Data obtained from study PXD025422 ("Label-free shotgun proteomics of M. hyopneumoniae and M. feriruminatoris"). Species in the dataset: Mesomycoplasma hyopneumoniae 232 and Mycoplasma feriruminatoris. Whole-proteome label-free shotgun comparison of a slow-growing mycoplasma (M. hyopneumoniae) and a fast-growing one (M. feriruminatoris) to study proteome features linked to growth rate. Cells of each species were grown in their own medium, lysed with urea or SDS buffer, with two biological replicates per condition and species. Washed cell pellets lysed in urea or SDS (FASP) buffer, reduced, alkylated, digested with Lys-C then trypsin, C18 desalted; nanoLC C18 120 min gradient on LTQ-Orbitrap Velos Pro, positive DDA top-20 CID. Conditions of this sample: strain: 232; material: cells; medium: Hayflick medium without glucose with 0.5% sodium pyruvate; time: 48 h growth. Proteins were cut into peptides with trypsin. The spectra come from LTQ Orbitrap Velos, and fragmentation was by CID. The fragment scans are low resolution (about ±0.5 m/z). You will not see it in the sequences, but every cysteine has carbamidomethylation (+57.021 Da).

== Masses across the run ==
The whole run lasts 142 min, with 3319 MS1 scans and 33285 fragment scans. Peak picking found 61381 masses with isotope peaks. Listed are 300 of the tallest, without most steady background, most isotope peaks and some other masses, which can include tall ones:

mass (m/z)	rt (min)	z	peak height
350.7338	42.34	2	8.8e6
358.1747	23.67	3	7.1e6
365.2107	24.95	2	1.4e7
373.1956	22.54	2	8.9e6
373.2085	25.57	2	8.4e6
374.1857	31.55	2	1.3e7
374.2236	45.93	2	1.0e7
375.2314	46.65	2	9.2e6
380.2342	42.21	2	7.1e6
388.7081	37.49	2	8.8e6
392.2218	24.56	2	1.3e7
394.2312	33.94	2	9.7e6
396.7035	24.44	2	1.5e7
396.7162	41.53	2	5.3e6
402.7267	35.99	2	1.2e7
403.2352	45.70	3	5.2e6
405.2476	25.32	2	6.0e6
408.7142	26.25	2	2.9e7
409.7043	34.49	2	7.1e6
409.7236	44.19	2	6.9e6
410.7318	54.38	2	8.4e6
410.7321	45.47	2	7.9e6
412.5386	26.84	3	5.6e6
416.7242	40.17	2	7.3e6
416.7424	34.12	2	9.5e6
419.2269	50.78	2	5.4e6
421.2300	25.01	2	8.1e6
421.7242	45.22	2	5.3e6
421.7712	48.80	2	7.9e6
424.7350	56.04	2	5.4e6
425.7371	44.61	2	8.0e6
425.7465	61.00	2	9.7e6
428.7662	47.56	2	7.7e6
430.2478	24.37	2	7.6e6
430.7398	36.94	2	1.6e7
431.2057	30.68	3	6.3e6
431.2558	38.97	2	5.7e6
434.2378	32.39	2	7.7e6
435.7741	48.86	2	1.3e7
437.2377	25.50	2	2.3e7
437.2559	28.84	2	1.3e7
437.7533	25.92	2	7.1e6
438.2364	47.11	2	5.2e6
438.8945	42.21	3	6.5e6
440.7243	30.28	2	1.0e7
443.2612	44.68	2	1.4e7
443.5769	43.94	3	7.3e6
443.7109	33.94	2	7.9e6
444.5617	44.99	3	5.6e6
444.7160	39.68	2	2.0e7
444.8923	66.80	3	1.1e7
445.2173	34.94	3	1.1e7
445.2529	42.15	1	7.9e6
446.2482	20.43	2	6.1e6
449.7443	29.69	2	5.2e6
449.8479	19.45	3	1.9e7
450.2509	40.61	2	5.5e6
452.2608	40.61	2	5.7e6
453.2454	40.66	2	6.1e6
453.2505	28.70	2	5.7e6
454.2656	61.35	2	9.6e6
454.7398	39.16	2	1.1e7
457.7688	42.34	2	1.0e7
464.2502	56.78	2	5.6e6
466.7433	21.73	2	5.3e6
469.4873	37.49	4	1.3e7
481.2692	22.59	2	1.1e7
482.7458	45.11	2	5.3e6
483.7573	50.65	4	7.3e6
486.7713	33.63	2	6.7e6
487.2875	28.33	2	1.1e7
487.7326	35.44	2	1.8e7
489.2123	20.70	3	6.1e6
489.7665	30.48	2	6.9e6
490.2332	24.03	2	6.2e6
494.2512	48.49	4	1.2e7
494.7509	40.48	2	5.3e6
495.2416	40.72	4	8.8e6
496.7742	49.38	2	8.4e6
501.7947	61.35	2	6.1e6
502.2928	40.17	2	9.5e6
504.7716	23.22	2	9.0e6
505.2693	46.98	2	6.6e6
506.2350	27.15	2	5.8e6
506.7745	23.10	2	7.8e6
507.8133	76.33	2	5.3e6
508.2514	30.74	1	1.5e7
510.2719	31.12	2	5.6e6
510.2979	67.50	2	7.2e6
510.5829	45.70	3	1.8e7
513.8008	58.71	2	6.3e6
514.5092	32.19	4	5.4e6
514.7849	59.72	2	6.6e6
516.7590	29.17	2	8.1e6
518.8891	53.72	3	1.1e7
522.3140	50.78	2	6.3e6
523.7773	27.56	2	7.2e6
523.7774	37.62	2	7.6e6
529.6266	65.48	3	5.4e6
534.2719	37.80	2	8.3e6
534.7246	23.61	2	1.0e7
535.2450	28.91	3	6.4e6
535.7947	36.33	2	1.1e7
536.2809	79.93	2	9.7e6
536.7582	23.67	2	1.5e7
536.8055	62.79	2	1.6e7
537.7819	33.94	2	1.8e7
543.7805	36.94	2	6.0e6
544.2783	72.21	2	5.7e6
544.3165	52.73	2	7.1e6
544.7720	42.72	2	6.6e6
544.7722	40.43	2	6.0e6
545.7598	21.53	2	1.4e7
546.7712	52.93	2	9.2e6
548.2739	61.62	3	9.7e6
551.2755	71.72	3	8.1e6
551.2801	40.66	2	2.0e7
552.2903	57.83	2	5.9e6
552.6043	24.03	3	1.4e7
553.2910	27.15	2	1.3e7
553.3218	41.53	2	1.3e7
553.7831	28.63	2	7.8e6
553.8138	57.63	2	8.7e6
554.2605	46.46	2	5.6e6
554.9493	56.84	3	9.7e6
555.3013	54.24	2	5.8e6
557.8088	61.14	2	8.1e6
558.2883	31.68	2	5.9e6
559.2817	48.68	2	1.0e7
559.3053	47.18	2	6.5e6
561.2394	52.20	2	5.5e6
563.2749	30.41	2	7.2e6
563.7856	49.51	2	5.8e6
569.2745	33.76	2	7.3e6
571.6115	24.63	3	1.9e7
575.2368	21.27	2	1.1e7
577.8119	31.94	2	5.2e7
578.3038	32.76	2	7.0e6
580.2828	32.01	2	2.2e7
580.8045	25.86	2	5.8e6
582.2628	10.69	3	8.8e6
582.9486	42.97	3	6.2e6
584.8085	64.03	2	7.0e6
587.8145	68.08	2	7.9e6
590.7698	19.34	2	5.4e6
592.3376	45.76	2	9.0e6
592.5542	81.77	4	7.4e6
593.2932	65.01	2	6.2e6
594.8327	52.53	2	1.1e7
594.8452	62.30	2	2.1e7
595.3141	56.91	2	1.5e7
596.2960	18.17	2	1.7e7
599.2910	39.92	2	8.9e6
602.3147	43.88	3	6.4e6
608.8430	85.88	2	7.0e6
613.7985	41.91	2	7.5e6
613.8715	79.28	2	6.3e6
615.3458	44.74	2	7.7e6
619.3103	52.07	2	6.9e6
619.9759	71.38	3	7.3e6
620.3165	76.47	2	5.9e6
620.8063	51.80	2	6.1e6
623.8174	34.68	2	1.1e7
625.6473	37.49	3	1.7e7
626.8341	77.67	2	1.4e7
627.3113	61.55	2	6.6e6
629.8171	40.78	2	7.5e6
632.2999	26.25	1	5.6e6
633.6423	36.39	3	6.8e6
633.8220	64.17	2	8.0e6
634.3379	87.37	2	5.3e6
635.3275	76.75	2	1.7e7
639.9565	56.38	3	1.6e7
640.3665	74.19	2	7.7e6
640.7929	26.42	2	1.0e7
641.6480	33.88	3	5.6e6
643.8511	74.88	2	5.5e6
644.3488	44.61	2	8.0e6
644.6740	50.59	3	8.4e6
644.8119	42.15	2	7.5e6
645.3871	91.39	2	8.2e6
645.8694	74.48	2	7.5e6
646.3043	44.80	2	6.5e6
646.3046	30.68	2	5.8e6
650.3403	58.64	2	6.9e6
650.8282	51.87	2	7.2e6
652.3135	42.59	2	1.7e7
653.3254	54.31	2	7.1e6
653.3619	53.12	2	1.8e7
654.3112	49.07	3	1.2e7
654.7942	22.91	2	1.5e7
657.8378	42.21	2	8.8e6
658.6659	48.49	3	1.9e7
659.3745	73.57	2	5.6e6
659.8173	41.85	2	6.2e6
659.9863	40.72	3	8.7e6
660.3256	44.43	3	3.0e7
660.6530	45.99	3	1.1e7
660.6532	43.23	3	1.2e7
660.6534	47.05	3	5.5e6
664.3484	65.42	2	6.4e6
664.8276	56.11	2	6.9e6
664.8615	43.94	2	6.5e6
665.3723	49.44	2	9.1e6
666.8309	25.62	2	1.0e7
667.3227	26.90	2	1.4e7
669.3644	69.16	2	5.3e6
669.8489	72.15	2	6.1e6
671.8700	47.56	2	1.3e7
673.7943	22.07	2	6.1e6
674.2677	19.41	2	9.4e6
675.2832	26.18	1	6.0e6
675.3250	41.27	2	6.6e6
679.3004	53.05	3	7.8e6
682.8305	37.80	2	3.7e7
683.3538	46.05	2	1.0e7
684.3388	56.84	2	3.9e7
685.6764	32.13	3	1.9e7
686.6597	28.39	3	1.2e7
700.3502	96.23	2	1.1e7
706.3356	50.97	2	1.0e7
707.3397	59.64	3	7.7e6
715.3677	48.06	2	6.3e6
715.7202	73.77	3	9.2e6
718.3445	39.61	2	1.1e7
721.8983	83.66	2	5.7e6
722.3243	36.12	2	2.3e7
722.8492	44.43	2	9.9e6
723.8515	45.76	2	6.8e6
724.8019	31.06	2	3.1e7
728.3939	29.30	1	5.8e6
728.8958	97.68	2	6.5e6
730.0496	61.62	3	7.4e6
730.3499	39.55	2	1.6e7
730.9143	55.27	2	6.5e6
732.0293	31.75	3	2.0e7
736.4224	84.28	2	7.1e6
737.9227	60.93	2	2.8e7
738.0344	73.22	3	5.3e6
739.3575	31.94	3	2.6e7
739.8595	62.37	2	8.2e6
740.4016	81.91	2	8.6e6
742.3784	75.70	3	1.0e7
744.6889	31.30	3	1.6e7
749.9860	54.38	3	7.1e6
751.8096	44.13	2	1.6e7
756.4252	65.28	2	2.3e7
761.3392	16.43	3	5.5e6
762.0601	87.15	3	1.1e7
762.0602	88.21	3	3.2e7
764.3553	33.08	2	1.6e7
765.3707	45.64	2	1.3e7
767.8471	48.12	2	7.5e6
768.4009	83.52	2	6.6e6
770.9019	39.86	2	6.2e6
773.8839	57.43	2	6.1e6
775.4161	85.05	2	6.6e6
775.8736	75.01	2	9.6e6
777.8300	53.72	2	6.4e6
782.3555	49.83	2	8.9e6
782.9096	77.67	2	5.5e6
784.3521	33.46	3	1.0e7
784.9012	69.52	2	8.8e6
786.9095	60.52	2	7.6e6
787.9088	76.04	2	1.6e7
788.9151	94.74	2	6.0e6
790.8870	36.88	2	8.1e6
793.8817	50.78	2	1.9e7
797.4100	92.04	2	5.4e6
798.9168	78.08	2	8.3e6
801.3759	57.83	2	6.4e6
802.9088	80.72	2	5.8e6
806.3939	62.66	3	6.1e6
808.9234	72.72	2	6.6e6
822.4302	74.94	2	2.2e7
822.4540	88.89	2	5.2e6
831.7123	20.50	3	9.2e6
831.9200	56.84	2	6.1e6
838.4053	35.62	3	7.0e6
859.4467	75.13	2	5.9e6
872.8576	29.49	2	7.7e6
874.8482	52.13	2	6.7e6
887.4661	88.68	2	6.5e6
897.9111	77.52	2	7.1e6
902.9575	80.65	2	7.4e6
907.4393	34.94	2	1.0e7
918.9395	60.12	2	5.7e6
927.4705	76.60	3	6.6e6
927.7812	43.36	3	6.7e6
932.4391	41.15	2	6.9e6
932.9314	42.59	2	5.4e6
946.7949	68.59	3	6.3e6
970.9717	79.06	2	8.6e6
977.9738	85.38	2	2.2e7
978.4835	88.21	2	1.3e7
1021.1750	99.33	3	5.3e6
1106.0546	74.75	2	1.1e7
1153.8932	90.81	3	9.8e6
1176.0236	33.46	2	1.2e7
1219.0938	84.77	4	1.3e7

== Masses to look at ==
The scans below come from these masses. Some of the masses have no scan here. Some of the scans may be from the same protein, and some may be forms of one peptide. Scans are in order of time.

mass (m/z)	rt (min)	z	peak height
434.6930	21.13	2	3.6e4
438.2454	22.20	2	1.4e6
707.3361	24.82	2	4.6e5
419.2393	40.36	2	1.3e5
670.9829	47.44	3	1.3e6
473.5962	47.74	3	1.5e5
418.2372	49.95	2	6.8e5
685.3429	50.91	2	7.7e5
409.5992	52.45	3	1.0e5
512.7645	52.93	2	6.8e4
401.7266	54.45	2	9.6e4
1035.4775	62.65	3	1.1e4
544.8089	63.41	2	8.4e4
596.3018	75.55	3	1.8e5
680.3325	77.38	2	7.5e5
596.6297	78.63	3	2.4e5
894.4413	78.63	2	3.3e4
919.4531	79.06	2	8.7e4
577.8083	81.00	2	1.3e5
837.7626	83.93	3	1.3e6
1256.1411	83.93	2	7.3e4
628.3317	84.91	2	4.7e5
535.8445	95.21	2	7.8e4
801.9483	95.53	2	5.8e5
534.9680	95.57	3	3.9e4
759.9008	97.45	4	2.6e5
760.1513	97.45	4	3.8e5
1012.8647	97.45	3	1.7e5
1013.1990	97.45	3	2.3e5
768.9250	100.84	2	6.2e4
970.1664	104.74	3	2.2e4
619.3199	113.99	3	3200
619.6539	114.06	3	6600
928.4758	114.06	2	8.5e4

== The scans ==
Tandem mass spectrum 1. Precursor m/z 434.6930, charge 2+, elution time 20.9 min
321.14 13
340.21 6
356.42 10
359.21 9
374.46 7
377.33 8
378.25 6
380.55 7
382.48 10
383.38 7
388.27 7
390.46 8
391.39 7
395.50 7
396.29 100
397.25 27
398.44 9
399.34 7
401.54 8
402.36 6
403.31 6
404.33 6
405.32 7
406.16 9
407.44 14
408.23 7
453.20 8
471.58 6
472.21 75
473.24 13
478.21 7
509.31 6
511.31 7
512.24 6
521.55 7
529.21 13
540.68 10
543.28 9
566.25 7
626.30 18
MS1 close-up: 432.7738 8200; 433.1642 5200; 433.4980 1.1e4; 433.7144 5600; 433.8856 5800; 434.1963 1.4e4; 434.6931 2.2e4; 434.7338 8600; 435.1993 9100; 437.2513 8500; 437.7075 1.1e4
Top candidate: no confident match

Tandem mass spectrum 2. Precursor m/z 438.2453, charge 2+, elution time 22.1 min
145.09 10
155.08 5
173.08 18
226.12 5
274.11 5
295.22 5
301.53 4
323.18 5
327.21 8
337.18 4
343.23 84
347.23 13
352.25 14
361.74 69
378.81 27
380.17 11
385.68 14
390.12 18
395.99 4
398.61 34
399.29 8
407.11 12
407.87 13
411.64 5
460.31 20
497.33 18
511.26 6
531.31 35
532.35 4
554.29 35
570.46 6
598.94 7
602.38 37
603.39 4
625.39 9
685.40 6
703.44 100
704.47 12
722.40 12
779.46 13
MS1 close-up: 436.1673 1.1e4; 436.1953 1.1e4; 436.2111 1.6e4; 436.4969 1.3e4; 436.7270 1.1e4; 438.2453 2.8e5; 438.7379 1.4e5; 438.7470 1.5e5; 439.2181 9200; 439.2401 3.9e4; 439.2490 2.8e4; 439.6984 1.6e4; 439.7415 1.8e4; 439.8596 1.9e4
Top candidate: TATAAIAEK (0.99)
Source protein: Triosephosphate isomerase (tpiA, P0C0J6, Mesomycoplasma hyopneumoniae)
Fragment matches: 145.09 a2+, 155.08 b2-H2O+, 173.08 b2+, 274.11 b3+, 327.21 b4-H2O+, 343.23 y7-H2O++, 347.23 y3+, 352.25 y7++, 378.81 y8-H2O++, 460.31 y4+, 511.26 b6-H2O+, 531.31 y5+, 532.35 y5+ isotope, 602.38 y6+, 603.39 y6+ isotope, 685.40 y7-H2O+, 703.44 y7+, 704.47 y7+ isotope

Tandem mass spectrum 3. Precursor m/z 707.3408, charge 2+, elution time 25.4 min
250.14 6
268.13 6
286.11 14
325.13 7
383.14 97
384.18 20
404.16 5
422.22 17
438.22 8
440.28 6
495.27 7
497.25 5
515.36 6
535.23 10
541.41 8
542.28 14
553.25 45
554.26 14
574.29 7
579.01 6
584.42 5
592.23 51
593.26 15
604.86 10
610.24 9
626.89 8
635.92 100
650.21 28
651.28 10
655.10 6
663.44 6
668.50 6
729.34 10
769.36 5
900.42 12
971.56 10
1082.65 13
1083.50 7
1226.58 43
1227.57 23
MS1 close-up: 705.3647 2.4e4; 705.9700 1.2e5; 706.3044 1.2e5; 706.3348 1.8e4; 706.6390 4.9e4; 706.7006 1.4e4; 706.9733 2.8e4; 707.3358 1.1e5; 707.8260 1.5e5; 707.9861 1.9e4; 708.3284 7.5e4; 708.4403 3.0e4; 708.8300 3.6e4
Top candidate: no confident match

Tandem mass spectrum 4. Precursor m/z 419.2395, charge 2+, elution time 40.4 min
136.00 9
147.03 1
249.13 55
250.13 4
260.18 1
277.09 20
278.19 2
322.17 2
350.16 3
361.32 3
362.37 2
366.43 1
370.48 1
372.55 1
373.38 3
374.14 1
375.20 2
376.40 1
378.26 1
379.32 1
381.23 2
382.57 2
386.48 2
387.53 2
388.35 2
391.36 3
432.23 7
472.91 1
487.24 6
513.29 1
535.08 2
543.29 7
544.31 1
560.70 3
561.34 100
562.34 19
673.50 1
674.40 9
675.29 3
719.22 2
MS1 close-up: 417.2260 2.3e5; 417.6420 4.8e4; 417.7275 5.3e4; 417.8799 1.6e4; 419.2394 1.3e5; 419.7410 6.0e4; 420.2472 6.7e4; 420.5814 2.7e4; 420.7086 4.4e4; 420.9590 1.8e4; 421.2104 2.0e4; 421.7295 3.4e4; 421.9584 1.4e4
Top candidate: YIEATLK (0.99)
Source protein: Uncharacterized protein (mhp024, Q602C6, Mesomycoplasma hyopneumoniae)
Fragment matches: 249.13 a2+, 277.09 b2+, 361.32 y3+, 432.23 y4+, 543.29 y5-H2O+, 561.34 y5+, 562.34 y5+ isotope, 674.40 y6+, 675.29 y6+ isotope

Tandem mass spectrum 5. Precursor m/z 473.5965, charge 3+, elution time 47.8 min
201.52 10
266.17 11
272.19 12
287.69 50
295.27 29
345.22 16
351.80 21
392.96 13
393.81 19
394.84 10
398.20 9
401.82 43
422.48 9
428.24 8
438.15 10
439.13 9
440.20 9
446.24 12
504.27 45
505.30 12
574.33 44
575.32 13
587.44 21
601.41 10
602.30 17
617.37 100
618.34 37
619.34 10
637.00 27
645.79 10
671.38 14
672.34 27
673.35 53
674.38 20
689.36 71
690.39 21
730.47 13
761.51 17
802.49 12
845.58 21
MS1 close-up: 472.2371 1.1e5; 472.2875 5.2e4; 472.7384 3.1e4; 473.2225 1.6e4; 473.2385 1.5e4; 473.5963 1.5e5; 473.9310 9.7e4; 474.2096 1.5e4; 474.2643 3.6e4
Top candidate: AREFILDGDRVK (0.99)
Source protein: Translation initiation factor IF-3 (infC, Q601E6, Mesomycoplasma hyopneumoniae)
Fragment matches: 287.69 y5++, 345.22 y6++, 398.20 y10+++, 401.82 y7++, 504.27 b4+, 505.30 b4+ isotope, 574.33 y5+, 575.32 y5+ isotope, 587.44 b10++ or y10-H2O++, 617.37 b5+, 618.34 b5+ isotope, 637.00 b11++, 671.38 y6-H2O+, 672.34 y6-NH3+, 689.36 y6+, 690.39 y6+ isotope, 730.47 b6+, 802.49 y7+, 845.58 b7+

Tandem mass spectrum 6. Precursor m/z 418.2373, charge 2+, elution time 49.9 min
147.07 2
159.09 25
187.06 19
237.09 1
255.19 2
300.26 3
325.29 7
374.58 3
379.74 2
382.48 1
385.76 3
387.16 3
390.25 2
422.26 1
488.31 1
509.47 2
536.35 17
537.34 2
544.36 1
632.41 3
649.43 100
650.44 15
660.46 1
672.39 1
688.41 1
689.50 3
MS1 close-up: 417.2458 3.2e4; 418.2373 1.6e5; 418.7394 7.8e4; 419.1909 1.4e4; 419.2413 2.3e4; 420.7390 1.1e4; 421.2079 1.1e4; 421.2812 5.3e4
Top candidate: SVLNFQK (0.99)
Source protein: Triosephosphate isomerase (tpiA, P0C0J6, Mesomycoplasma hyopneumoniae)
Fragment matches: 147.07 y1+, 159.09 a2+, 187.06 b2+, 300.26 b3+, 325.29 y5++, 422.26 y3+, 536.35 y4+, 537.34 y4+ isotope, 544.36 b5-NH3+, 632.41 y5-NH3+, 649.43 y5+, 650.44 y5+ isotope, 689.50 b6+

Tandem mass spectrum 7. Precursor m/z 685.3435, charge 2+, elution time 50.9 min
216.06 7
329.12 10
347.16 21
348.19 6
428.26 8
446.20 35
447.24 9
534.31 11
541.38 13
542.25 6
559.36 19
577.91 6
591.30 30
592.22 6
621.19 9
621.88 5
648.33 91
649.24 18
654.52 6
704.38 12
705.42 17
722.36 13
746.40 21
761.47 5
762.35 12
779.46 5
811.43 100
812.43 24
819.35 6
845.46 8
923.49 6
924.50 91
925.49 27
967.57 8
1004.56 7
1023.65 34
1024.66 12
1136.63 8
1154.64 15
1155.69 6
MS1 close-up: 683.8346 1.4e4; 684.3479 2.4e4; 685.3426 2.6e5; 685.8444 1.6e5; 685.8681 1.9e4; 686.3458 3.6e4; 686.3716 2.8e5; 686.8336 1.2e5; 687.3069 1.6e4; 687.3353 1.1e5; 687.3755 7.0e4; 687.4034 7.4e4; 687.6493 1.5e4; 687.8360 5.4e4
Top candidate: NTMVIYGGSVNSK (0.99)
Source protein: Triosephosphate isomerase (tpiA, P0C0J6, Mesomycoplasma hyopneumoniae)
Fragment matches: 329.12 b3-H2O+, 347.16 b3+, 348.19 y3+, 428.26 b4-H2O+, 446.20 b4+, 447.24 y4+, 534.31 y5+, 541.38 b5-H2O+, 559.36 b5+, 577.91 y11++, 591.30 y6+, 592.22 y6+ isotope, 648.33 y7+, 649.24 y7+ isotope, 704.38 b6-H2O+, 705.42 b6-NH3+, 722.36 b6+, 761.47 b7-H2O+, 762.35 b7-NH3+, 779.46 b7+, 811.43 y8+, 812.43 y8+ isotope, 819.35 b8-NH3+, 923.49 b9+, 924.50 y9+, 925.49 y9+ isotope, 1004.56 b10-H2O+, 1023.65 y10+, 1024.66 y10+ isotope, 1136.63 b11+ or y11-H2O+, 1154.64 y11+, 1155.69 y11+ isotope

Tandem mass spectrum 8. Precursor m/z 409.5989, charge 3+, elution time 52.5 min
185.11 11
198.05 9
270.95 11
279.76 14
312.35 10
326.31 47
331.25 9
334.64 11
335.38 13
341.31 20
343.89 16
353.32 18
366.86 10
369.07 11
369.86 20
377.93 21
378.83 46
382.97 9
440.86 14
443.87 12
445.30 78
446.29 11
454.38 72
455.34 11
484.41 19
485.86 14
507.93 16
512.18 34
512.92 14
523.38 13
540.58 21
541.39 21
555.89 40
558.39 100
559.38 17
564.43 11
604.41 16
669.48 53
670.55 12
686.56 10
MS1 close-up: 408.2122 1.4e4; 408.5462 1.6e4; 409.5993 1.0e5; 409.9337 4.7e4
Top candidate: KVIISQINAIK (0.99)
Source protein: Triosephosphate isomerase (tpiA, P0C0J6, Mesomycoplasma hyopneumoniae)
Fragment matches: 279.76 y5++, 326.31 b6-H2O++, 331.25 y3+, 335.38 b6++, 341.31 b3+, 343.89 y6++, 382.97 b7-H2O++, 443.87 y8++, 445.30 y4+, 446.29 y4+ isotope, 454.38 b4+, 455.34 b4+ isotope, 484.41 b9++, 523.38 b5-H2O+, 558.39 y5+, 559.38 y5+ isotope, 669.48 b6+, 670.55 b6+ isotope, 686.56 y6+

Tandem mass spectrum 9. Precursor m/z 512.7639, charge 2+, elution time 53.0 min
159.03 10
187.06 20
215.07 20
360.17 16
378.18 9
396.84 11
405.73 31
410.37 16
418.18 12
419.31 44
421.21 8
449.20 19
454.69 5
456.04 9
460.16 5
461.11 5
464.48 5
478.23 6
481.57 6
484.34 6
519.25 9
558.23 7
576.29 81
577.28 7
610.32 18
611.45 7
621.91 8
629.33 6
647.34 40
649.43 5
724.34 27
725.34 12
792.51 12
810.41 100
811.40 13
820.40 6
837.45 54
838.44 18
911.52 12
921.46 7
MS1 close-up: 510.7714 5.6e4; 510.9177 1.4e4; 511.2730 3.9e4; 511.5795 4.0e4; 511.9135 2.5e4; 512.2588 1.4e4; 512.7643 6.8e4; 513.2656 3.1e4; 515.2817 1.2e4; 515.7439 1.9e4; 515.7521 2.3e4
Top candidate: ITYAGTGWR (0.99)
Source protein: Uncharacterized protein (mhp024, Q602C6, Mesomycoplasma hyopneumoniae)
Fragment matches: 159.03 imm W, 187.06 a2+, 215.07 b2+, 360.17 b3-H2O+, 378.18 b3+, 396.84 y7-H2O++, 405.73 y7++, 418.18 y3+, 421.21 a4+, 449.20 b4+, 478.23 a5+, 519.25 y4+, 558.23 y5-H2O+, 576.29 y5+, 577.28 y5+ isotope, 629.33 y6-H2O+, 647.34 y6+, 810.41 y7+, 811.40 y7+ isotope, 911.52 y8+

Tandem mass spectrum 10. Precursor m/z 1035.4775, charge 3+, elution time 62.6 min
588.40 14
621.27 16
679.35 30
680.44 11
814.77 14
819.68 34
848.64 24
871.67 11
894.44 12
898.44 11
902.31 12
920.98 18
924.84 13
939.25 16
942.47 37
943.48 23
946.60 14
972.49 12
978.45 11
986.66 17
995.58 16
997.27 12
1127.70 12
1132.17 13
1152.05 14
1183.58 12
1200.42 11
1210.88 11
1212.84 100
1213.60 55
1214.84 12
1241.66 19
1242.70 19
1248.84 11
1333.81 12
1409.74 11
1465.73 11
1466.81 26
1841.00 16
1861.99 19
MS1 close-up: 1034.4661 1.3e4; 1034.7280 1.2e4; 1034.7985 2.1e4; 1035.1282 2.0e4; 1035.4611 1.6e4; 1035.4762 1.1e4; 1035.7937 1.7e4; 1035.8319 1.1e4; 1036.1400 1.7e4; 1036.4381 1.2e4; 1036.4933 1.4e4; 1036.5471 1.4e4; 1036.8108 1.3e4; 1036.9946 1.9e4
Top candidate: not identified

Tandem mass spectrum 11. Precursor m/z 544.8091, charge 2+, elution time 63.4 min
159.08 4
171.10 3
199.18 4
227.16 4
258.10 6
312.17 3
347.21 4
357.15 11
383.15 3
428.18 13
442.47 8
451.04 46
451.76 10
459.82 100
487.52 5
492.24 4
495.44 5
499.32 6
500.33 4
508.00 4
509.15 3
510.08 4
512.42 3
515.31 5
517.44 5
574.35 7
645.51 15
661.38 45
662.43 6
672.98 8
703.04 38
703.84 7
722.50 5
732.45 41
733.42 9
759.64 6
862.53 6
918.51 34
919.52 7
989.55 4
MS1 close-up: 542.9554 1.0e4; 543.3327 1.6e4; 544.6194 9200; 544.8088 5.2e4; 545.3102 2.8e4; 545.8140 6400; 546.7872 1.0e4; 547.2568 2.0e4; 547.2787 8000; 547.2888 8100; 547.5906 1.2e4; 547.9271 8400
Top candidate: VAWASNLTVK (0.99)
Source protein: Uncharacterized protein (mhp024, Q602C6, Mesomycoplasma hyopneumoniae)
Fragment matches: 159.08 imm W, 171.10 b2+, 347.21 y3+, 357.15 b3+, 428.18 b4+, 459.82 y8++, 495.44 y9++, 515.31 b5+, 574.35 y5+, 661.38 y6+, 662.43 y6+ isotope, 732.45 y7+, 733.42 y7+ isotope, 918.51 y8+, 919.52 y8+ isotope, 989.55 y9+

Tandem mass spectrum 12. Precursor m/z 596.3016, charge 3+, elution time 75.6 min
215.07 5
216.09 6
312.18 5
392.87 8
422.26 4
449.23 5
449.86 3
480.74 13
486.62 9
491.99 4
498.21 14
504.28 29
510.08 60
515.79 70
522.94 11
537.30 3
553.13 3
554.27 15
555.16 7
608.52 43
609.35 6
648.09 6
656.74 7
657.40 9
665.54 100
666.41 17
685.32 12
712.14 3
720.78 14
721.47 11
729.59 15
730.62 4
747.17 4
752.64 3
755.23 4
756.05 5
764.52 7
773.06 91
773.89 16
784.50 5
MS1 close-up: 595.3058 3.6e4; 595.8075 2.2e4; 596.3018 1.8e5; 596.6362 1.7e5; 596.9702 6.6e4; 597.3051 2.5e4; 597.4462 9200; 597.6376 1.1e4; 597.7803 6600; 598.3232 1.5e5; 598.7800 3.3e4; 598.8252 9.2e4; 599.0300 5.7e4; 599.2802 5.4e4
Top candidate: EISQNGNFLVMHLER (0.99)
Source protein: Translation initiation factor IF-3 (infC, Q601E6, Mesomycoplasma hyopneumoniae)
Fragment matches: 215.07 a2+, 312.18 b3-H2O+, 392.87 y6++, 449.23 y7++, 486.62 y12+++, 515.79 y13+++, 522.94 y8++, 537.30 y4-NH3+, 554.27 y4+, 608.52 y10++, 665.54 y11++, 685.32 y5+, 729.59 y12++, 773.06 y13++, 784.50 y6+

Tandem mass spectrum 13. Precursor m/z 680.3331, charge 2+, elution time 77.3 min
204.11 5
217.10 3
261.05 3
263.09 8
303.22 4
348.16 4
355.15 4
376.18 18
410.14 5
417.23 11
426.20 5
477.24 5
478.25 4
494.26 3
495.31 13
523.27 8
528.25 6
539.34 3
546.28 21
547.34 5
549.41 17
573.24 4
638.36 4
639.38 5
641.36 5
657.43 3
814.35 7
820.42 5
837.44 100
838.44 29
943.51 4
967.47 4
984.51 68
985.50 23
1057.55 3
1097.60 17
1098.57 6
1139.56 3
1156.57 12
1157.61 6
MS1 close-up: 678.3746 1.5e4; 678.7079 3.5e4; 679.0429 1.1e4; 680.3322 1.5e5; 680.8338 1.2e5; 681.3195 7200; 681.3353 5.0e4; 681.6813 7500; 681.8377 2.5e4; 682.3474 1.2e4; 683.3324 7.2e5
Top candidate: FDIFYQENVGK (0.99)
Source protein: Triosephosphate isomerase (tpiA, P0C0J6, Mesomycoplasma hyopneumoniae)
Fragment matches: 204.11 y2+, 263.09 b2+, 303.22 y3+, 348.16 a3+, 376.18 b3+, 417.23 y4+, 495.31 a4+, 523.27 b4+, 528.25 y5-H2O+, 546.28 y5+, 547.34 y5+ isotope, 549.41 y9++, 814.35 b6+, 820.42 y7-NH3+, 837.44 y7+, 838.44 y7+ isotope, 943.51 b7+, 967.47 y8-NH3+, 984.51 y8+, 985.50 y8+ isotope, 1057.55 b8+, 1097.60 y9+, 1098.57 y9+ isotope, 1139.56 b9-NH3+, 1156.57 b9+, 1157.61 b9+ isotope

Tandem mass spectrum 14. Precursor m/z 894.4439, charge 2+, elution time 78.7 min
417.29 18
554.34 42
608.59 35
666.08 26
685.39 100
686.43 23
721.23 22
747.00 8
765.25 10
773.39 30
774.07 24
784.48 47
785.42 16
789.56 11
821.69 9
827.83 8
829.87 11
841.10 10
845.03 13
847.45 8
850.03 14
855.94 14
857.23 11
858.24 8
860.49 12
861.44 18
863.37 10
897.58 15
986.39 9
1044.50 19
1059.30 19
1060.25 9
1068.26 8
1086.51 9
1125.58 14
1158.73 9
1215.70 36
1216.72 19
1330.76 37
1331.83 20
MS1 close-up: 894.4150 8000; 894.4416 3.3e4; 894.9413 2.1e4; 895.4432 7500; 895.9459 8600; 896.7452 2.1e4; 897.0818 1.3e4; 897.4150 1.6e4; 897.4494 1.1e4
Compared with scan 12, the neutral mass is about 0.99 Da heavier. The peaks in common include scan 12's y4+, y5+, y6+, y10++ and y13++.
Top candidate: EISQN[Deamidated]GNFLVMHLER (0.98)
Source protein: Translation initiation factor IF-3 (infC, Q601E6, Mesomycoplasma hyopneumoniae)
Fragment matches: 417.29 y3+, 554.34 y4+, 608.59 y10++, 666.08 y11++, 685.39 y5+, 686.43 y5+ isotope, 773.39 y13++, 784.48 y6+, 785.42 y6+ isotope, 897.58 y7+, 1044.50 y8+, 1086.51 b10-NH3+, 1158.73 y9+, 1215.70 y10+, 1216.72 y10+ isotope, 1330.76 y11+, 1331.83 y11+ isotope

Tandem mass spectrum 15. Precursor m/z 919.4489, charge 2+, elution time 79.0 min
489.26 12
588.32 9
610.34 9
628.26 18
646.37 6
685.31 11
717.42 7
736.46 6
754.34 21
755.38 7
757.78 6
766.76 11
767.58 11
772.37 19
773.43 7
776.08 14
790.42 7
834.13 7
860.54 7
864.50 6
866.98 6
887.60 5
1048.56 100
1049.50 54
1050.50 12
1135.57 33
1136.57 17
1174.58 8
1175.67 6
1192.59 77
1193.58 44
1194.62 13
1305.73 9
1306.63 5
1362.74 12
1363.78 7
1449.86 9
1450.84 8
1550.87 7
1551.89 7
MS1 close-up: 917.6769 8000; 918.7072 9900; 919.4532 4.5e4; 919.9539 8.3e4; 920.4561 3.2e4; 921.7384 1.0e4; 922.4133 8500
Top candidate: TWTSGLGSPSFEVGGEVK (0.99)
Source protein: Uncharacterized protein (mhp024, Q602C6, Mesomycoplasma hyopneumoniae)
Fragment matches: 489.26 y5+, 588.32 y6+, 628.26 b6-H2O+, 646.37 b6+, 685.31 b7-H2O+, 717.42 y7+, 772.37 b8-H2O+, 776.08 y16++, 790.42 b8+, 864.50 y8+, 887.60 b9+, 1048.56 y10+, 1049.50 y10+ isotope, 1135.57 y11+, 1136.57 y11+ isotope, 1174.58 y12-H2O+, 1192.59 y12+, 1193.58 y12+ isotope, 1305.73 y13+, 1306.63 y13+ isotope, 1362.74 y14+, 1363.78 y14+ isotope, 1449.86 y15+, 1450.84 y15+ isotope, 1550.87 y16+, 1551.89 y16+ isotope

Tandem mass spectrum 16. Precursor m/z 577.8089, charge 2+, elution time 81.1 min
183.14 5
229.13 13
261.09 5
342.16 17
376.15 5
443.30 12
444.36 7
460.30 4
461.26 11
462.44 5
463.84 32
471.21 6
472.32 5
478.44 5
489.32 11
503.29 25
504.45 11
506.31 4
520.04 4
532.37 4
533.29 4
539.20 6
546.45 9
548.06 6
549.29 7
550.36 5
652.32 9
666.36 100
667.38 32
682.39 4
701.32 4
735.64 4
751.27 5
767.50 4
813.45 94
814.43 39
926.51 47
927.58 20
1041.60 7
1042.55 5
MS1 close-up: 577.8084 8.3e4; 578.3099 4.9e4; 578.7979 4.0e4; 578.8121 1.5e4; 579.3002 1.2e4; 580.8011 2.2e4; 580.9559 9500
Top candidate: LDIFYDQLK (0.99)
Source protein: Translation initiation factor IF-3 (infC, Q601E6, Mesomycoplasma hyopneumoniae)
Fragment matches: 229.13 b2+, 342.16 b3+, 461.26 a4+, 463.84 y7++, 471.21 b4-H2O+, 489.32 b4+, 503.29 y4+, 504.45 y4+ isotope, 652.32 b5+, 666.36 y5+, 667.38 y5+ isotope, 767.50 b6+, 813.45 y6+, 814.43 y6+ isotope, 926.51 y7+, 927.58 y7+ isotope, 1041.60 y8+, 1042.55 y8+ isotope

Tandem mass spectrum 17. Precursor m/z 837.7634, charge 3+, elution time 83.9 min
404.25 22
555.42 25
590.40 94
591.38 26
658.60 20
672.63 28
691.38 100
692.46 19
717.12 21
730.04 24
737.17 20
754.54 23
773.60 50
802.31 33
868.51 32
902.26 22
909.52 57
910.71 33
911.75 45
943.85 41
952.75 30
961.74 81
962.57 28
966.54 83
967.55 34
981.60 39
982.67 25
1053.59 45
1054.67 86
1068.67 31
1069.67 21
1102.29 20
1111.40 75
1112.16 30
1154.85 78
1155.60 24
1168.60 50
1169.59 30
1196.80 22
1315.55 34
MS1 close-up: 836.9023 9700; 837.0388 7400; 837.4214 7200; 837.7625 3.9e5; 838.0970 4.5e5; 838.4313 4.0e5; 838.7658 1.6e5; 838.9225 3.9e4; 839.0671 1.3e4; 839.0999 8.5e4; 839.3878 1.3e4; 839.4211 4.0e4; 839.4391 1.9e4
Top candidate: KLEIAAQNLSQFDSGAFTGEISGK (0.99)
Source protein: Triosephosphate isomerase (tpiA, P0C0J6, Mesomycoplasma hyopneumoniae)
Fragment matches: 404.25 y4+, 555.42 b5+, 590.40 y6+, 591.38 y6+ isotope, 658.60 y13++, 672.63 b12++, 691.38 y7+, 692.46 y7+ isotope, 730.04 b13++, 754.54 b7+, 773.60 b14++, 802.31 b15++, 868.51 b8+, 902.26 b17-H2O++, 909.52 y9+, 910.71 y9+ isotope, 943.85 y18++, 961.74 b18++, 966.54 y10+, 967.55 y10+ isotope, 981.60 b9+, 982.67 b9+ isotope, 1053.59 y11+, 1054.67 b20++, 1068.67 b10+, 1069.67 b10+ isotope, 1102.29 b21-H2O++, 1111.40 b21++, 1154.85 b22++, 1168.60 y12+, 1169.59 y12+ isotope, 1196.80 b11+, 1315.55 y13+

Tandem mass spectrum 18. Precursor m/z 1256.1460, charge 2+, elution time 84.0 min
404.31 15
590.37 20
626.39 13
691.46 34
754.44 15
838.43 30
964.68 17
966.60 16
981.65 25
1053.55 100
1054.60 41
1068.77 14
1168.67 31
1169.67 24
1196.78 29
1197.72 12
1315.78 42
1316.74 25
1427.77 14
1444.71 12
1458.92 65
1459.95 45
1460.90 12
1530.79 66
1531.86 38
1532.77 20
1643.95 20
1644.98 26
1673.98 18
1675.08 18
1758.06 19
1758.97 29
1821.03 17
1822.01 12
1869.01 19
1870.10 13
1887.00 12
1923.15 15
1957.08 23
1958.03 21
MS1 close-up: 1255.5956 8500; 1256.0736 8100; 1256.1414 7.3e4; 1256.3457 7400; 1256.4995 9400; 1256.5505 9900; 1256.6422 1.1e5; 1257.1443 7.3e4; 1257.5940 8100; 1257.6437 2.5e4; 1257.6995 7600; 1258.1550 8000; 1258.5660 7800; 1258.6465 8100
Same neutral mass as scan 17, at another charge and at about the same time. Recurring here: that scan's b11+, y4+, y6+, y7+, y10+, y11+, y12+ and y13+.
Top candidate: KLEIAAQNLSQFDSGAFTGEISGK (0.99)
Source protein: Triosephosphate isomerase (tpiA, P0C0J6, Mesomycoplasma hyopneumoniae)
Fragment matches: 404.31 y4+, 590.37 y6+, 626.39 b6+, 691.46 y7+, 754.44 b7+, 838.43 y8+, 964.68 b9-NH3+, 966.60 y10+, 981.65 b9+, 1053.55 y11+, 1054.60 y11+ isotope, 1068.77 b10+, 1168.67 y12+, 1169.67 y12+ isotope, 1196.78 b11+, 1197.72 b11+ isotope, 1315.78 y13+, 1316.74 y13+ isotope, 1458.92 b13+, 1459.95 b13+ isotope, 1530.79 y15+, 1531.86 y15+ isotope, 1643.95 y16+, 1673.98 b16+, 1675.08 b16+ isotope, 1758.06 y17+, 1821.03 b17+, 1822.01 b17+ isotope, 1869.01 y18-NH3+, 1870.10 y18-NH3+ isotope, 1957.08 y19+, 1958.03 y19+ isotope

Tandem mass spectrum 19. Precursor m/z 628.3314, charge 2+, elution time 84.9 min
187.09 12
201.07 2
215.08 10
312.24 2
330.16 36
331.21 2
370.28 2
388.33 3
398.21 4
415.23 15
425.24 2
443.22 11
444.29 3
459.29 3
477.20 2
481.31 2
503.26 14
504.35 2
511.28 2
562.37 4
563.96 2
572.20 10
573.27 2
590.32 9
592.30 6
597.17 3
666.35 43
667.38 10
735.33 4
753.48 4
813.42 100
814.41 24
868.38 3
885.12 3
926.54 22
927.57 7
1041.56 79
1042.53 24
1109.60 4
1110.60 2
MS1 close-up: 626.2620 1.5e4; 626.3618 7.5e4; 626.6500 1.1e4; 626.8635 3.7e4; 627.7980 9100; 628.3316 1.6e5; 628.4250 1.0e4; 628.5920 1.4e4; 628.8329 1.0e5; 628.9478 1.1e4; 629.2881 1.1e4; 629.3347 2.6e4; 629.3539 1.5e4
Relative to scan 16, the neutral mass is about 101.05 Da heavier. The peaks in common include that scan's y4+, y5+, y6+, y7+ and y8+. Moved by the same mass: scan 16's b2+ to 330.16 (b3+ here), b3+ to 443.22 (b4+ here), b4+ to 590.32 (b5+ here), b5+ to 753.48 (b6+ here), b6+ to 868.38 (b7+ here).
Top candidate: TLDIFYDQLK (0.99)
Source protein: Translation initiation factor IF-3 (infC, Q601E6, Mesomycoplasma hyopneumoniae)
Fragment matches: 187.09 a2+, 215.08 b2+, 312.24 b3-H2O+, 330.16 b3+, 370.28 y3-H2O+, 388.33 y3+, 398.21 y6-H2O++, 415.23 a4+, 425.24 b4-H2O+, 443.22 b4+, 444.29 b4+ isotope, 503.26 y4+, 504.35 y4+ isotope, 562.37 a5+, 572.20 b5-H2O+, 590.32 b5+, 666.35 y5+, 667.38 y5+ isotope, 735.33 b6-H2O+, 753.48 b6+, 813.42 y6+, 814.41 y6+ isotope, 868.38 b7+, 926.54 y7+, 927.57 y7+ isotope, 1041.56 y8+, 1042.53 y8+ isotope, 1109.60 b9+, 1110.60 b9+ isotope

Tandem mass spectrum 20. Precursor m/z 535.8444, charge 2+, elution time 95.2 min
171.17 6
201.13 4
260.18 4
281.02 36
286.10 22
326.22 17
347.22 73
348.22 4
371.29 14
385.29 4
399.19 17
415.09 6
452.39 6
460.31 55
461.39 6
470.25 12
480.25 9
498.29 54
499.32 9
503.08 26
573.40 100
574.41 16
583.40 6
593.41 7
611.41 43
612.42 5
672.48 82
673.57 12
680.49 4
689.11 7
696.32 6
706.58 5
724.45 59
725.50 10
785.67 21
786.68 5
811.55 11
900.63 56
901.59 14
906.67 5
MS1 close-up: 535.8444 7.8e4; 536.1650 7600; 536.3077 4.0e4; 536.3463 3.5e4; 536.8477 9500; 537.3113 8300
Top candidate: GLDLVLISIK (0.99)
Source protein: Translation initiation factor IF-3 (infC, Q601E6, Mesomycoplasma hyopneumoniae)
Fragment matches: 171.17 b2+, 260.18 y2+, 286.10 b3+, 347.22 y3+, 371.29 a4+, 399.19 b4+, 460.31 y4+, 461.39 y4+ isotope, 470.25 a5+, 480.25 b5-H2O+, 498.29 b5+, 499.32 b5+ isotope, 573.40 y5+, 574.41 y5+ isotope, 583.40 a6+, 593.41 b6-H2O+, 611.41 b6+, 612.42 b6+ isotope, 672.48 y6+, 673.57 y6+ isotope, 706.58 b7-H2O+, 724.45 b7+, 725.50 b7+ isotope, 785.67 y7+, 786.68 y7+ isotope, 811.55 b8+, 900.63 y8+, 901.59 y8+ isotope, 906.67 b9-H2O+

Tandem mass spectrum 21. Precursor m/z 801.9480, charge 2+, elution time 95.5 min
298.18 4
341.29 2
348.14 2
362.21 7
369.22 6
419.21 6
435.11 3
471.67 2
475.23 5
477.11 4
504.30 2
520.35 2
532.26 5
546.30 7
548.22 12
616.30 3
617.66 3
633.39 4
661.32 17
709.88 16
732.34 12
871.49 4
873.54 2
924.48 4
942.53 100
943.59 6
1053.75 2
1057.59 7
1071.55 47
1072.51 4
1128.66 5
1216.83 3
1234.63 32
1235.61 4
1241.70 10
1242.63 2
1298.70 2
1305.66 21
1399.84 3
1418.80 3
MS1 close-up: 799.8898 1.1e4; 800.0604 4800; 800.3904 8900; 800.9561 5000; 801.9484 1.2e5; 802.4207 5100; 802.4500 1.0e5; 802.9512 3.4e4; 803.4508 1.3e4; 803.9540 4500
Top candidate: AIIAYEPIWAIGTGK (0.99)
Source protein: Triosephosphate isomerase (tpiA, P0C0J6, Mesomycoplasma hyopneumoniae)
Fragment matches: 298.18 b3+, 341.29 a4+, 362.21 y4+, 369.22 b4+, 475.23 y5+, 504.30 a5+, 532.26 b5+, 546.30 y6+, 633.39 a6+, 661.32 b6+, 709.88 y13++, 732.34 y7+, 871.49 b8+, 924.48 y9-H2O+, 942.53 y9+, 943.59 y9+ isotope, 1057.59 b9+, 1071.55 y10+, 1072.51 y10+ isotope, 1128.66 b10+, 1234.63 y11+, 1235.61 y11+ isotope, 1241.70 b11+, 1242.63 b11+ isotope, 1298.70 b12+, 1305.66 y12+, 1399.84 b13+, 1418.80 y13+

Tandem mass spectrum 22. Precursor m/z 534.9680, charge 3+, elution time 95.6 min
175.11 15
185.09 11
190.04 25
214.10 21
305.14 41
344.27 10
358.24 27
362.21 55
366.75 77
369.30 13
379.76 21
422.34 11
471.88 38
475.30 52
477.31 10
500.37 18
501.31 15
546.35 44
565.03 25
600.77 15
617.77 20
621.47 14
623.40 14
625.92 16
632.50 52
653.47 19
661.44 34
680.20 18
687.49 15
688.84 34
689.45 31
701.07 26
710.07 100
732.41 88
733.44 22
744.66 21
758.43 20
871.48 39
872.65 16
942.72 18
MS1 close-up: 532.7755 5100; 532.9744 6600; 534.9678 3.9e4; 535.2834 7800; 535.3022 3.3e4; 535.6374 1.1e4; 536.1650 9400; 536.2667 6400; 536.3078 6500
The same neutral mass as scan 21, at another charge and at about the same time. The peaks in common include that scan's b4+, b6+, b8+, y4+, y5+, y6+, y7+ and y13++.
Top candidate: AIIAYEPIWAIGTGK (0.99)
Source protein: Triosephosphate isomerase (tpiA, P0C0J6, Mesomycoplasma hyopneumoniae)
Fragment matches: 185.09 b2+, 305.14 y3+, 344.27 y4-H2O+, 362.21 y4+, 366.75 y7++, 369.30 b4+, 379.76 b7++, 471.88 y9++, 475.30 y5+, 546.35 y6+, 565.03 b10++, 617.77 y11++, 621.47 b11++, 653.47 y12++, 661.44 b6+, 710.07 y13++, 732.41 y7+, 733.44 y7+ isotope, 758.43 b7+, 871.48 b8+, 872.65 b8+ isotope

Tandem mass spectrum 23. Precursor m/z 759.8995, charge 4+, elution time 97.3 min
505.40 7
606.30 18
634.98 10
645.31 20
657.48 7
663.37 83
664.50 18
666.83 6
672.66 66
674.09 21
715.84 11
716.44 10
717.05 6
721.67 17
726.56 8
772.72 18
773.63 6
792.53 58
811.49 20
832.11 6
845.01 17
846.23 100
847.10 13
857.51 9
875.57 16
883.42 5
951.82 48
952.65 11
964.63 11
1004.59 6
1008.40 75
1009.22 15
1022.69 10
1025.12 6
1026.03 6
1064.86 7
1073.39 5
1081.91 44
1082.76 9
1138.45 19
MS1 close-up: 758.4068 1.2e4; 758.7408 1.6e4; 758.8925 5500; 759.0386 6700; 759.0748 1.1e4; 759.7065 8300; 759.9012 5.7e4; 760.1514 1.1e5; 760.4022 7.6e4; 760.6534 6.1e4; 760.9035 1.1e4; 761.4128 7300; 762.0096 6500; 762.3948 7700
Top candidate: KPLQDHQINENILFPNIFLVGTDNEK (0.99)
Source protein: Translation initiation factor IF-3 (infC, Q601E6, Mesomycoplasma hyopneumoniae)
Fragment matches: 505.40 y4+, 606.30 y5+, 634.98 b16+++, 645.31 y6-H2O+, 663.37 y6+, 664.50 y6+ isotope, 672.66 b17+++, 674.09 y12++, 721.67 b18+++, 772.72 b13++, 792.53 b20+++, 811.49 b21+++, 845.01 b22+++, 846.23 b14++, 857.51 y8-H2O+ or y22+++, 875.57 y8+, 883.42 b23+++, 951.82 b16++, 1004.59 y9-H2O+, 1008.40 b17++, 1022.69 y9+, 1081.91 b18++, 1138.45 b19++

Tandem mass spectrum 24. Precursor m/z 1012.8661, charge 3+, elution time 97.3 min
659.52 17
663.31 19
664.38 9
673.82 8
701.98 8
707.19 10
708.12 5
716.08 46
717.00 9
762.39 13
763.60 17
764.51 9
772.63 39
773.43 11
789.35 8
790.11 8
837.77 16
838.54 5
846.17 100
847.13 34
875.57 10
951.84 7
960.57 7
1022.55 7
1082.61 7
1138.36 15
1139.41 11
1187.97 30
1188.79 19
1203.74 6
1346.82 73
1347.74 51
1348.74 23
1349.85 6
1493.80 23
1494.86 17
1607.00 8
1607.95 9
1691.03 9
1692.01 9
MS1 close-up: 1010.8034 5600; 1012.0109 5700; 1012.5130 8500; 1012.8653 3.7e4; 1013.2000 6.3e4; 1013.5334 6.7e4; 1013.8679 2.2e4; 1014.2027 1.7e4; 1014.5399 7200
The same neutral mass as scan 23, in a different charge state and at about the same time. Recurring here: that scan's b13++, b14++, b16++, b19++, y6+, y8+, y9+ and y12++.
Top candidate: KPLQDHQINENILFPNIFLVGTDNEK (0.99)
Source protein: Translation initiation factor IF-3 (infC, Q601E6, Mesomycoplasma hyopneumoniae)
Fragment matches: 659.52 b11++, 663.31 y6+, 664.38 y6+ isotope, 673.82 y12++, 716.08 b12++, 762.39 y7+, 763.60 b13-H2O++, 772.63 b13++, 846.17 b14++, 875.57 y8+, 951.84 b16++, 960.57 b8+, 1022.55 y9+, 1138.36 b19++, 1187.97 b20++, 1203.74 b10+, 1346.82 y12+, 1347.74 y12+ isotope, 1493.80 y13+, 1494.86 y13+ isotope, 1607.00 y14+, 1607.95 y14+ isotope, 1691.03 b14+, 1692.01 b14+ isotope

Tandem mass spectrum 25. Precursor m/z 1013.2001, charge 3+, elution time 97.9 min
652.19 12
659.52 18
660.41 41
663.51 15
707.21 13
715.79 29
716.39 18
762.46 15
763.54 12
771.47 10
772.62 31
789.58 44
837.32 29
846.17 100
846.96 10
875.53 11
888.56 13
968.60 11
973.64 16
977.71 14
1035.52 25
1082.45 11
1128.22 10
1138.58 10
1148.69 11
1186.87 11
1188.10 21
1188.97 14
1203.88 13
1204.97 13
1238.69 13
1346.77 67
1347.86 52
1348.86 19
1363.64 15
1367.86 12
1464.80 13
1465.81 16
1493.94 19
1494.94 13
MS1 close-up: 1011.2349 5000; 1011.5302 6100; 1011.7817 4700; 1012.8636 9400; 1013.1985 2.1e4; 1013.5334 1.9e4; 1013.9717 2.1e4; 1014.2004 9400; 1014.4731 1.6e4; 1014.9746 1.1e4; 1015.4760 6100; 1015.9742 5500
Top candidate: KPLQDHQINENILFPNIFLVGTDNEK at M+1 (0.40) / KPLQDHQINENILFPN[Deamidated]IFLVGTDNEK (0.15) / KPLQDHQIN[Deamidated]ENILFPNIFLVGTDNEK (0.15) / KPLQDHQINEN[Deamidated]ILFPNIFLVGTDNEK (0.15)
A deamidated peptide is hard to tell from a heavier isotope of the unmodified one.
Source protein: Translation initiation factor IF-3 (infC, Q601E6, Mesomycoplasma hyopneumoniae)
Fragment matches (best match): 659.52 b11++, 663.51 y6+, 762.46 y7+, 772.62 b13++, 846.17 b14++, 875.53 y8+, 1138.58 b19++, 1188.10 b20++, 1203.88 b10+, 1346.77 y12+, 1347.86 y12+ isotope, 1493.94 y13+, 1494.94 y13+ isotope

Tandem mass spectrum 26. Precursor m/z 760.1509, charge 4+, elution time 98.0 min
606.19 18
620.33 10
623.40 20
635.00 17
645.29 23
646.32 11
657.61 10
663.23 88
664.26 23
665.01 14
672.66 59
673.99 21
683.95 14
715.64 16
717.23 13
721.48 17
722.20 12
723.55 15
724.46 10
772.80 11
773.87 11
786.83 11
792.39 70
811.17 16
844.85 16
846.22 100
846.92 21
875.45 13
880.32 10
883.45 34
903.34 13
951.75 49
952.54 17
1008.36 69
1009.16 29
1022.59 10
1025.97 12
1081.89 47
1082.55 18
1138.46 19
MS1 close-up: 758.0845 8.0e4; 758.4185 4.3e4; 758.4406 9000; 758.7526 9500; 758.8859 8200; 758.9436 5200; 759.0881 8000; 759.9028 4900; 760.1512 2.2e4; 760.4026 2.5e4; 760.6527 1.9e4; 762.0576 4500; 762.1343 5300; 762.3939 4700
Top candidate: KPLQDHQINENILFPNIFLVGTDNEK at M+1 (0.55) / KPLQDHQINEN[Deamidated]ILFPNIFLVGTDNEK (0.10) / KPLQDHQIN[Deamidated]ENILFPNIFLVGTDNEK (0.10) / KPLQDHQINENILFPN[Deamidated]IFLVGTDNEK (0.05)
A deamidated peptide is hard to tell from a heavier isotope of the unmodified one.
Source protein: Translation initiation factor IF-3 (infC, Q601E6, Mesomycoplasma hyopneumoniae)
Fragment matches (best match): 606.19 y5+, 645.29 y6-H2O+, 646.32 y6-H2O+ isotope, 663.23 y6+, 664.26 y6+ isotope, 672.66 b17+++, 673.99 y12++, 772.80 b13++, 792.39 b20+++, 846.22 b14++, 875.45 y8+, 883.45 b23+++, 951.75 b16++, 1008.36 b17++, 1022.59 y9+, 1081.89 b18++, 1138.46 b19++

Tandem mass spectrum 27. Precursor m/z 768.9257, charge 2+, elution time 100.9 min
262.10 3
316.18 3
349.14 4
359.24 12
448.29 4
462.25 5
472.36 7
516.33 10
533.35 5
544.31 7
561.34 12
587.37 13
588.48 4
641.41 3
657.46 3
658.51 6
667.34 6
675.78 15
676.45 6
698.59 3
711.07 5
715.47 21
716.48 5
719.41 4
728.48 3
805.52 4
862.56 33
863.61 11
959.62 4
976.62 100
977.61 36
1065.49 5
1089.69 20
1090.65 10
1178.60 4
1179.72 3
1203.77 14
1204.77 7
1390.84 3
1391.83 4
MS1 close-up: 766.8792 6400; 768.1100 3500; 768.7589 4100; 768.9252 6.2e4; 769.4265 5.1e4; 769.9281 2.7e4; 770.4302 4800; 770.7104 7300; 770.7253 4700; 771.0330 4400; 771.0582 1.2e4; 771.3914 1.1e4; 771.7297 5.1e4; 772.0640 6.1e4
Top candidate: VSFNINFQDILVK (0.99)
Source protein: Translation initiation factor IF-3 (infC, Q601E6, Mesomycoplasma hyopneumoniae)
Fragment matches: 316.18 b3-H2O+, 359.24 y3+, 448.29 b4+, 472.36 y4+, 533.35 a5+, 544.31 b5-NH3+, 561.34 b5+, 587.37 y5+, 588.48 y5+ isotope, 657.46 b6-H2O+, 675.78 y11++, 698.59 y6-NH3+, 715.47 y6+, 716.48 y6+ isotope, 719.41 y12++, 805.52 b7-NH3+, 862.56 y7+, 863.61 y7+ isotope, 959.62 y8-NH3+, 976.62 y8+, 977.61 y8+ isotope, 1065.49 b9+, 1089.69 y9+, 1090.65 y9+ isotope, 1178.60 b10+, 1203.77 y10+, 1204.77 y10+ isotope, 1390.84 b12+

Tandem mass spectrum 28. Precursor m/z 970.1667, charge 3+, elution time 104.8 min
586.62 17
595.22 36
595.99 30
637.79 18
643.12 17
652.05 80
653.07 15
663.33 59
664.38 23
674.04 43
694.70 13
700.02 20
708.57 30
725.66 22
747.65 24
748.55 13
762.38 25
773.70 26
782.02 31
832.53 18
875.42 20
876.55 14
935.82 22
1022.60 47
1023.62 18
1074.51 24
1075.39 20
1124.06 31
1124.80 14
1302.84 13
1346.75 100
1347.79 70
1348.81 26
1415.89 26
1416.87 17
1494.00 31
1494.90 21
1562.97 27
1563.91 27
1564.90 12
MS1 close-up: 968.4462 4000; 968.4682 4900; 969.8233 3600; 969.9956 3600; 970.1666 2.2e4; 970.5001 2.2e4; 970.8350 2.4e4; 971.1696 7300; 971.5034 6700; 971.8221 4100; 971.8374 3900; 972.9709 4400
Against scan 23, the neutral mass is about 128.09 Da lighter. The peaks in common include scan 23's y6+, y8+, y9+ and y12++. Moved by the same mass, divided by the ion's charge: scan 23's b13++ to 708.57 (b12++ here), b14++ to 782.02 (b13++ here), b19++ to 1074.51 (b18++ here).
Top candidate: PLQDHQINENILFPNIFLVGTDNEK (0.90)
Source protein: Translation initiation factor IF-3 (infC, Q601E6, Mesomycoplasma hyopneumoniae)
Fragment matches: 595.22 b10++, 652.05 b11++, 663.33 y6+, 664.38 y6+ isotope, 674.04 y12++, 708.57 b12++, 747.65 y13++, 762.38 y7+, 782.02 b13++, 832.53 b7+, 875.42 y8+, 876.55 y8+ isotope, 1022.60 y9+, 1023.62 y9+ isotope, 1074.51 b18++, 1124.06 b19++, 1302.84 b11+, 1346.75 y12+, 1347.79 y12+ isotope, 1415.89 b12+, 1416.87 b12+ isotope, 1494.00 y13+, 1494.90 y13+ isotope, 1562.97 b13+, 1563.91 b13+ isotope

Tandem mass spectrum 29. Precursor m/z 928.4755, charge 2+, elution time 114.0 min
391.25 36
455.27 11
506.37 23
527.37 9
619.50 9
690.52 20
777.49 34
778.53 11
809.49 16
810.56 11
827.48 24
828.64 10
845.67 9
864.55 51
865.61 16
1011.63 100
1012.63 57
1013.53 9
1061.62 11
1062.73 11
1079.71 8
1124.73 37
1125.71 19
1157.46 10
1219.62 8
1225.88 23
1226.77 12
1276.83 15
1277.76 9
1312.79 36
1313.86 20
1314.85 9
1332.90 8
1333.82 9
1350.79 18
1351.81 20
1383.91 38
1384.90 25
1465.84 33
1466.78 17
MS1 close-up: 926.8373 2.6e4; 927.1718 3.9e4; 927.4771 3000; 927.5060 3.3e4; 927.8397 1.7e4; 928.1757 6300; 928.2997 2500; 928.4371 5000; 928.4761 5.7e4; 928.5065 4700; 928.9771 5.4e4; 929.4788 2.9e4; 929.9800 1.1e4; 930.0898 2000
Top candidate: NASSIASTIFSSALDPFK (0.99)
Source protein: Uncharacterized protein (mhp024, Q602C6, Mesomycoplasma hyopneumoniae)
Fragment matches: 391.25 y3+, 455.27 b5-H2O+, 506.37 y4+, 527.37 b6-NH3+, 619.50 y5+, 690.52 y6+, 777.49 y7+, 778.53 y7+ isotope, 827.48 b9-H2O+, 828.64 b9-H2O+ isotope, 845.67 b9+, 864.55 y8+, 865.61 y8+ isotope, 1011.63 y9+, 1012.63 y9+ isotope, 1061.62 b11-H2O+, 1079.71 b11+, 1124.73 y10+, 1125.71 y10+ isotope, 1219.62 b13-H2O+, 1225.88 y11+, 1226.77 y11+ isotope, 1312.79 y12+, 1313.86 y12+ isotope, 1333.82 b14-NH3+, 1350.79 b14+, 1383.91 y13+, 1384.90 y13+ isotope, 1465.84 b15+, 1466.78 b15+ isotope

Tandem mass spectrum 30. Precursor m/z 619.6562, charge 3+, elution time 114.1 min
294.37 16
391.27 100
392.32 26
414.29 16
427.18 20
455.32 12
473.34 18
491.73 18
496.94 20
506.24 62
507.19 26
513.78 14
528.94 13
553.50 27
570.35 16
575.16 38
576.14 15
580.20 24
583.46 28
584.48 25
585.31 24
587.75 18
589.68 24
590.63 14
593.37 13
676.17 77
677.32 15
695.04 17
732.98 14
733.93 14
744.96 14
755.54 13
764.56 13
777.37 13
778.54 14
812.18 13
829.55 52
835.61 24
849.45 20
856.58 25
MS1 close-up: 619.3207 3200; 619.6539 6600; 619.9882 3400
Top candidate: NASSIASTIFSSALDPFK at M+1 (0.75)
Source protein: Uncharacterized protein (mhp024, Q602C6, Mesomycoplasma hyopneumoniae), if the peptide is right
Fragment matches: 294.37 y2+, 391.27 y3+, 392.32 y3+ isotope, 455.32 b5-H2O+, 473.34 b5+, 496.94 b10++, 506.24 y4+, 507.19 y4+ isotope, 575.16 b12-H2O++, 676.17 b14++, 777.37 y7+

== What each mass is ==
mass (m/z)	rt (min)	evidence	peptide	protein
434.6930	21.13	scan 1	unknown	-
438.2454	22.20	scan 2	TATAAIAEK	tpiA
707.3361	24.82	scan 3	unknown	-
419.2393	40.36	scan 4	YIEATLK	mhp024
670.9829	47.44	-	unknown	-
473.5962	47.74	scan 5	AREFILDGDRVK	infC
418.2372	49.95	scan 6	SVLNFQK	tpiA
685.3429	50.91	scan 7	NTMVIYGGSVNSK	tpiA
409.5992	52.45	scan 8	KVIISQINAIK	tpiA
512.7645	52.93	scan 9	ITYAGTGWR	mhp024
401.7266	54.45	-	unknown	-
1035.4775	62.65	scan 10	unknown	-
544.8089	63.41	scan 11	VAWASNLTVK	mhp024
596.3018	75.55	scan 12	EISQNGNFLVMHLER	infC
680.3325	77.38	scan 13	FDIFYQENVGK	tpiA
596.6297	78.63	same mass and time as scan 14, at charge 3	EISQN[Deamidated]GNFLVMHLER	infC
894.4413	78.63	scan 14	EISQN[Deamidated]GNFLVMHLER	infC
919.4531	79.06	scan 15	TWTSGLGSPSFEVGGEVK	mhp024
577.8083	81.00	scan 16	LDIFYDQLK	infC
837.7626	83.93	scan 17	KLEIAAQNLSQFDSGAFTGEISGK	tpiA
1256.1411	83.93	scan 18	KLEIAAQNLSQFDSGAFTGEISGK	tpiA
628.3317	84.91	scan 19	TLDIFYDQLK	infC
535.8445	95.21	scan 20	GLDLVLISIK	infC
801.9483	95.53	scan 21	AIIAYEPIWAIGTGK	tpiA
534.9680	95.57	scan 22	AIIAYEPIWAIGTGK	tpiA
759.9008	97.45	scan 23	KPLQDHQINENILFPNIFLVGTDNEK	infC
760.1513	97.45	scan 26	KPLQDHQINENILFPNIFLVGTDNEK at M+1 (uncertain)	infC
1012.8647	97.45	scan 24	KPLQDHQINENILFPNIFLVGTDNEK	infC
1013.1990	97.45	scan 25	KPLQDHQINENILFPNIFLVGTDNEK at M+1 (uncertain)	infC
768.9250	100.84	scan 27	VSFNINFQDILVK	infC
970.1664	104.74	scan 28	PLQDHQINENILFPNIFLVGTDNEK	infC
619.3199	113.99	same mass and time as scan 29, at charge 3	NASSIASTIFSSALDPFK	mhp024
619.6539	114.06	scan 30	NASSIASTIFSSALDPFK at M+1 (uncertain)	mhp024, if the peptide is right
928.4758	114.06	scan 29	NASSIASTIFSSALDPFK	mhp024

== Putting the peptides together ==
- Scans 2, 6, 7, 8, 13, 17, 18, 21 and 22: 7 peptides of Triosephosphate isomerase (tpiA, P0C0J6, Mesomycoplasma hyopneumoniae). These scans cover residues 25-35, 61-84, 144-185 and 197-209 of its 242 residues.
- Scans 4, 9, 11, 15 and 29: 5 peptides of Uncharacterized protein (mhp024, Q602C6, Mesomycoplasma hyopneumoniae). These scans cover residues 51-68, 116-125, 141-165 and 201-209 of its 273 residues. Scan 30 may belong here too.
- Scans 5, 12, 14, 16, 19, 20, 23, 24, 25, 26, 27 and 28: 8 peptides of Translation initiation factor IF-3 (infC, Q601E6, Mesomycoplasma hyopneumoniae). These scans cover residues 10-35, 52-61, 109-121, 125-136, 155-164 and 172-186 of its 217 residues.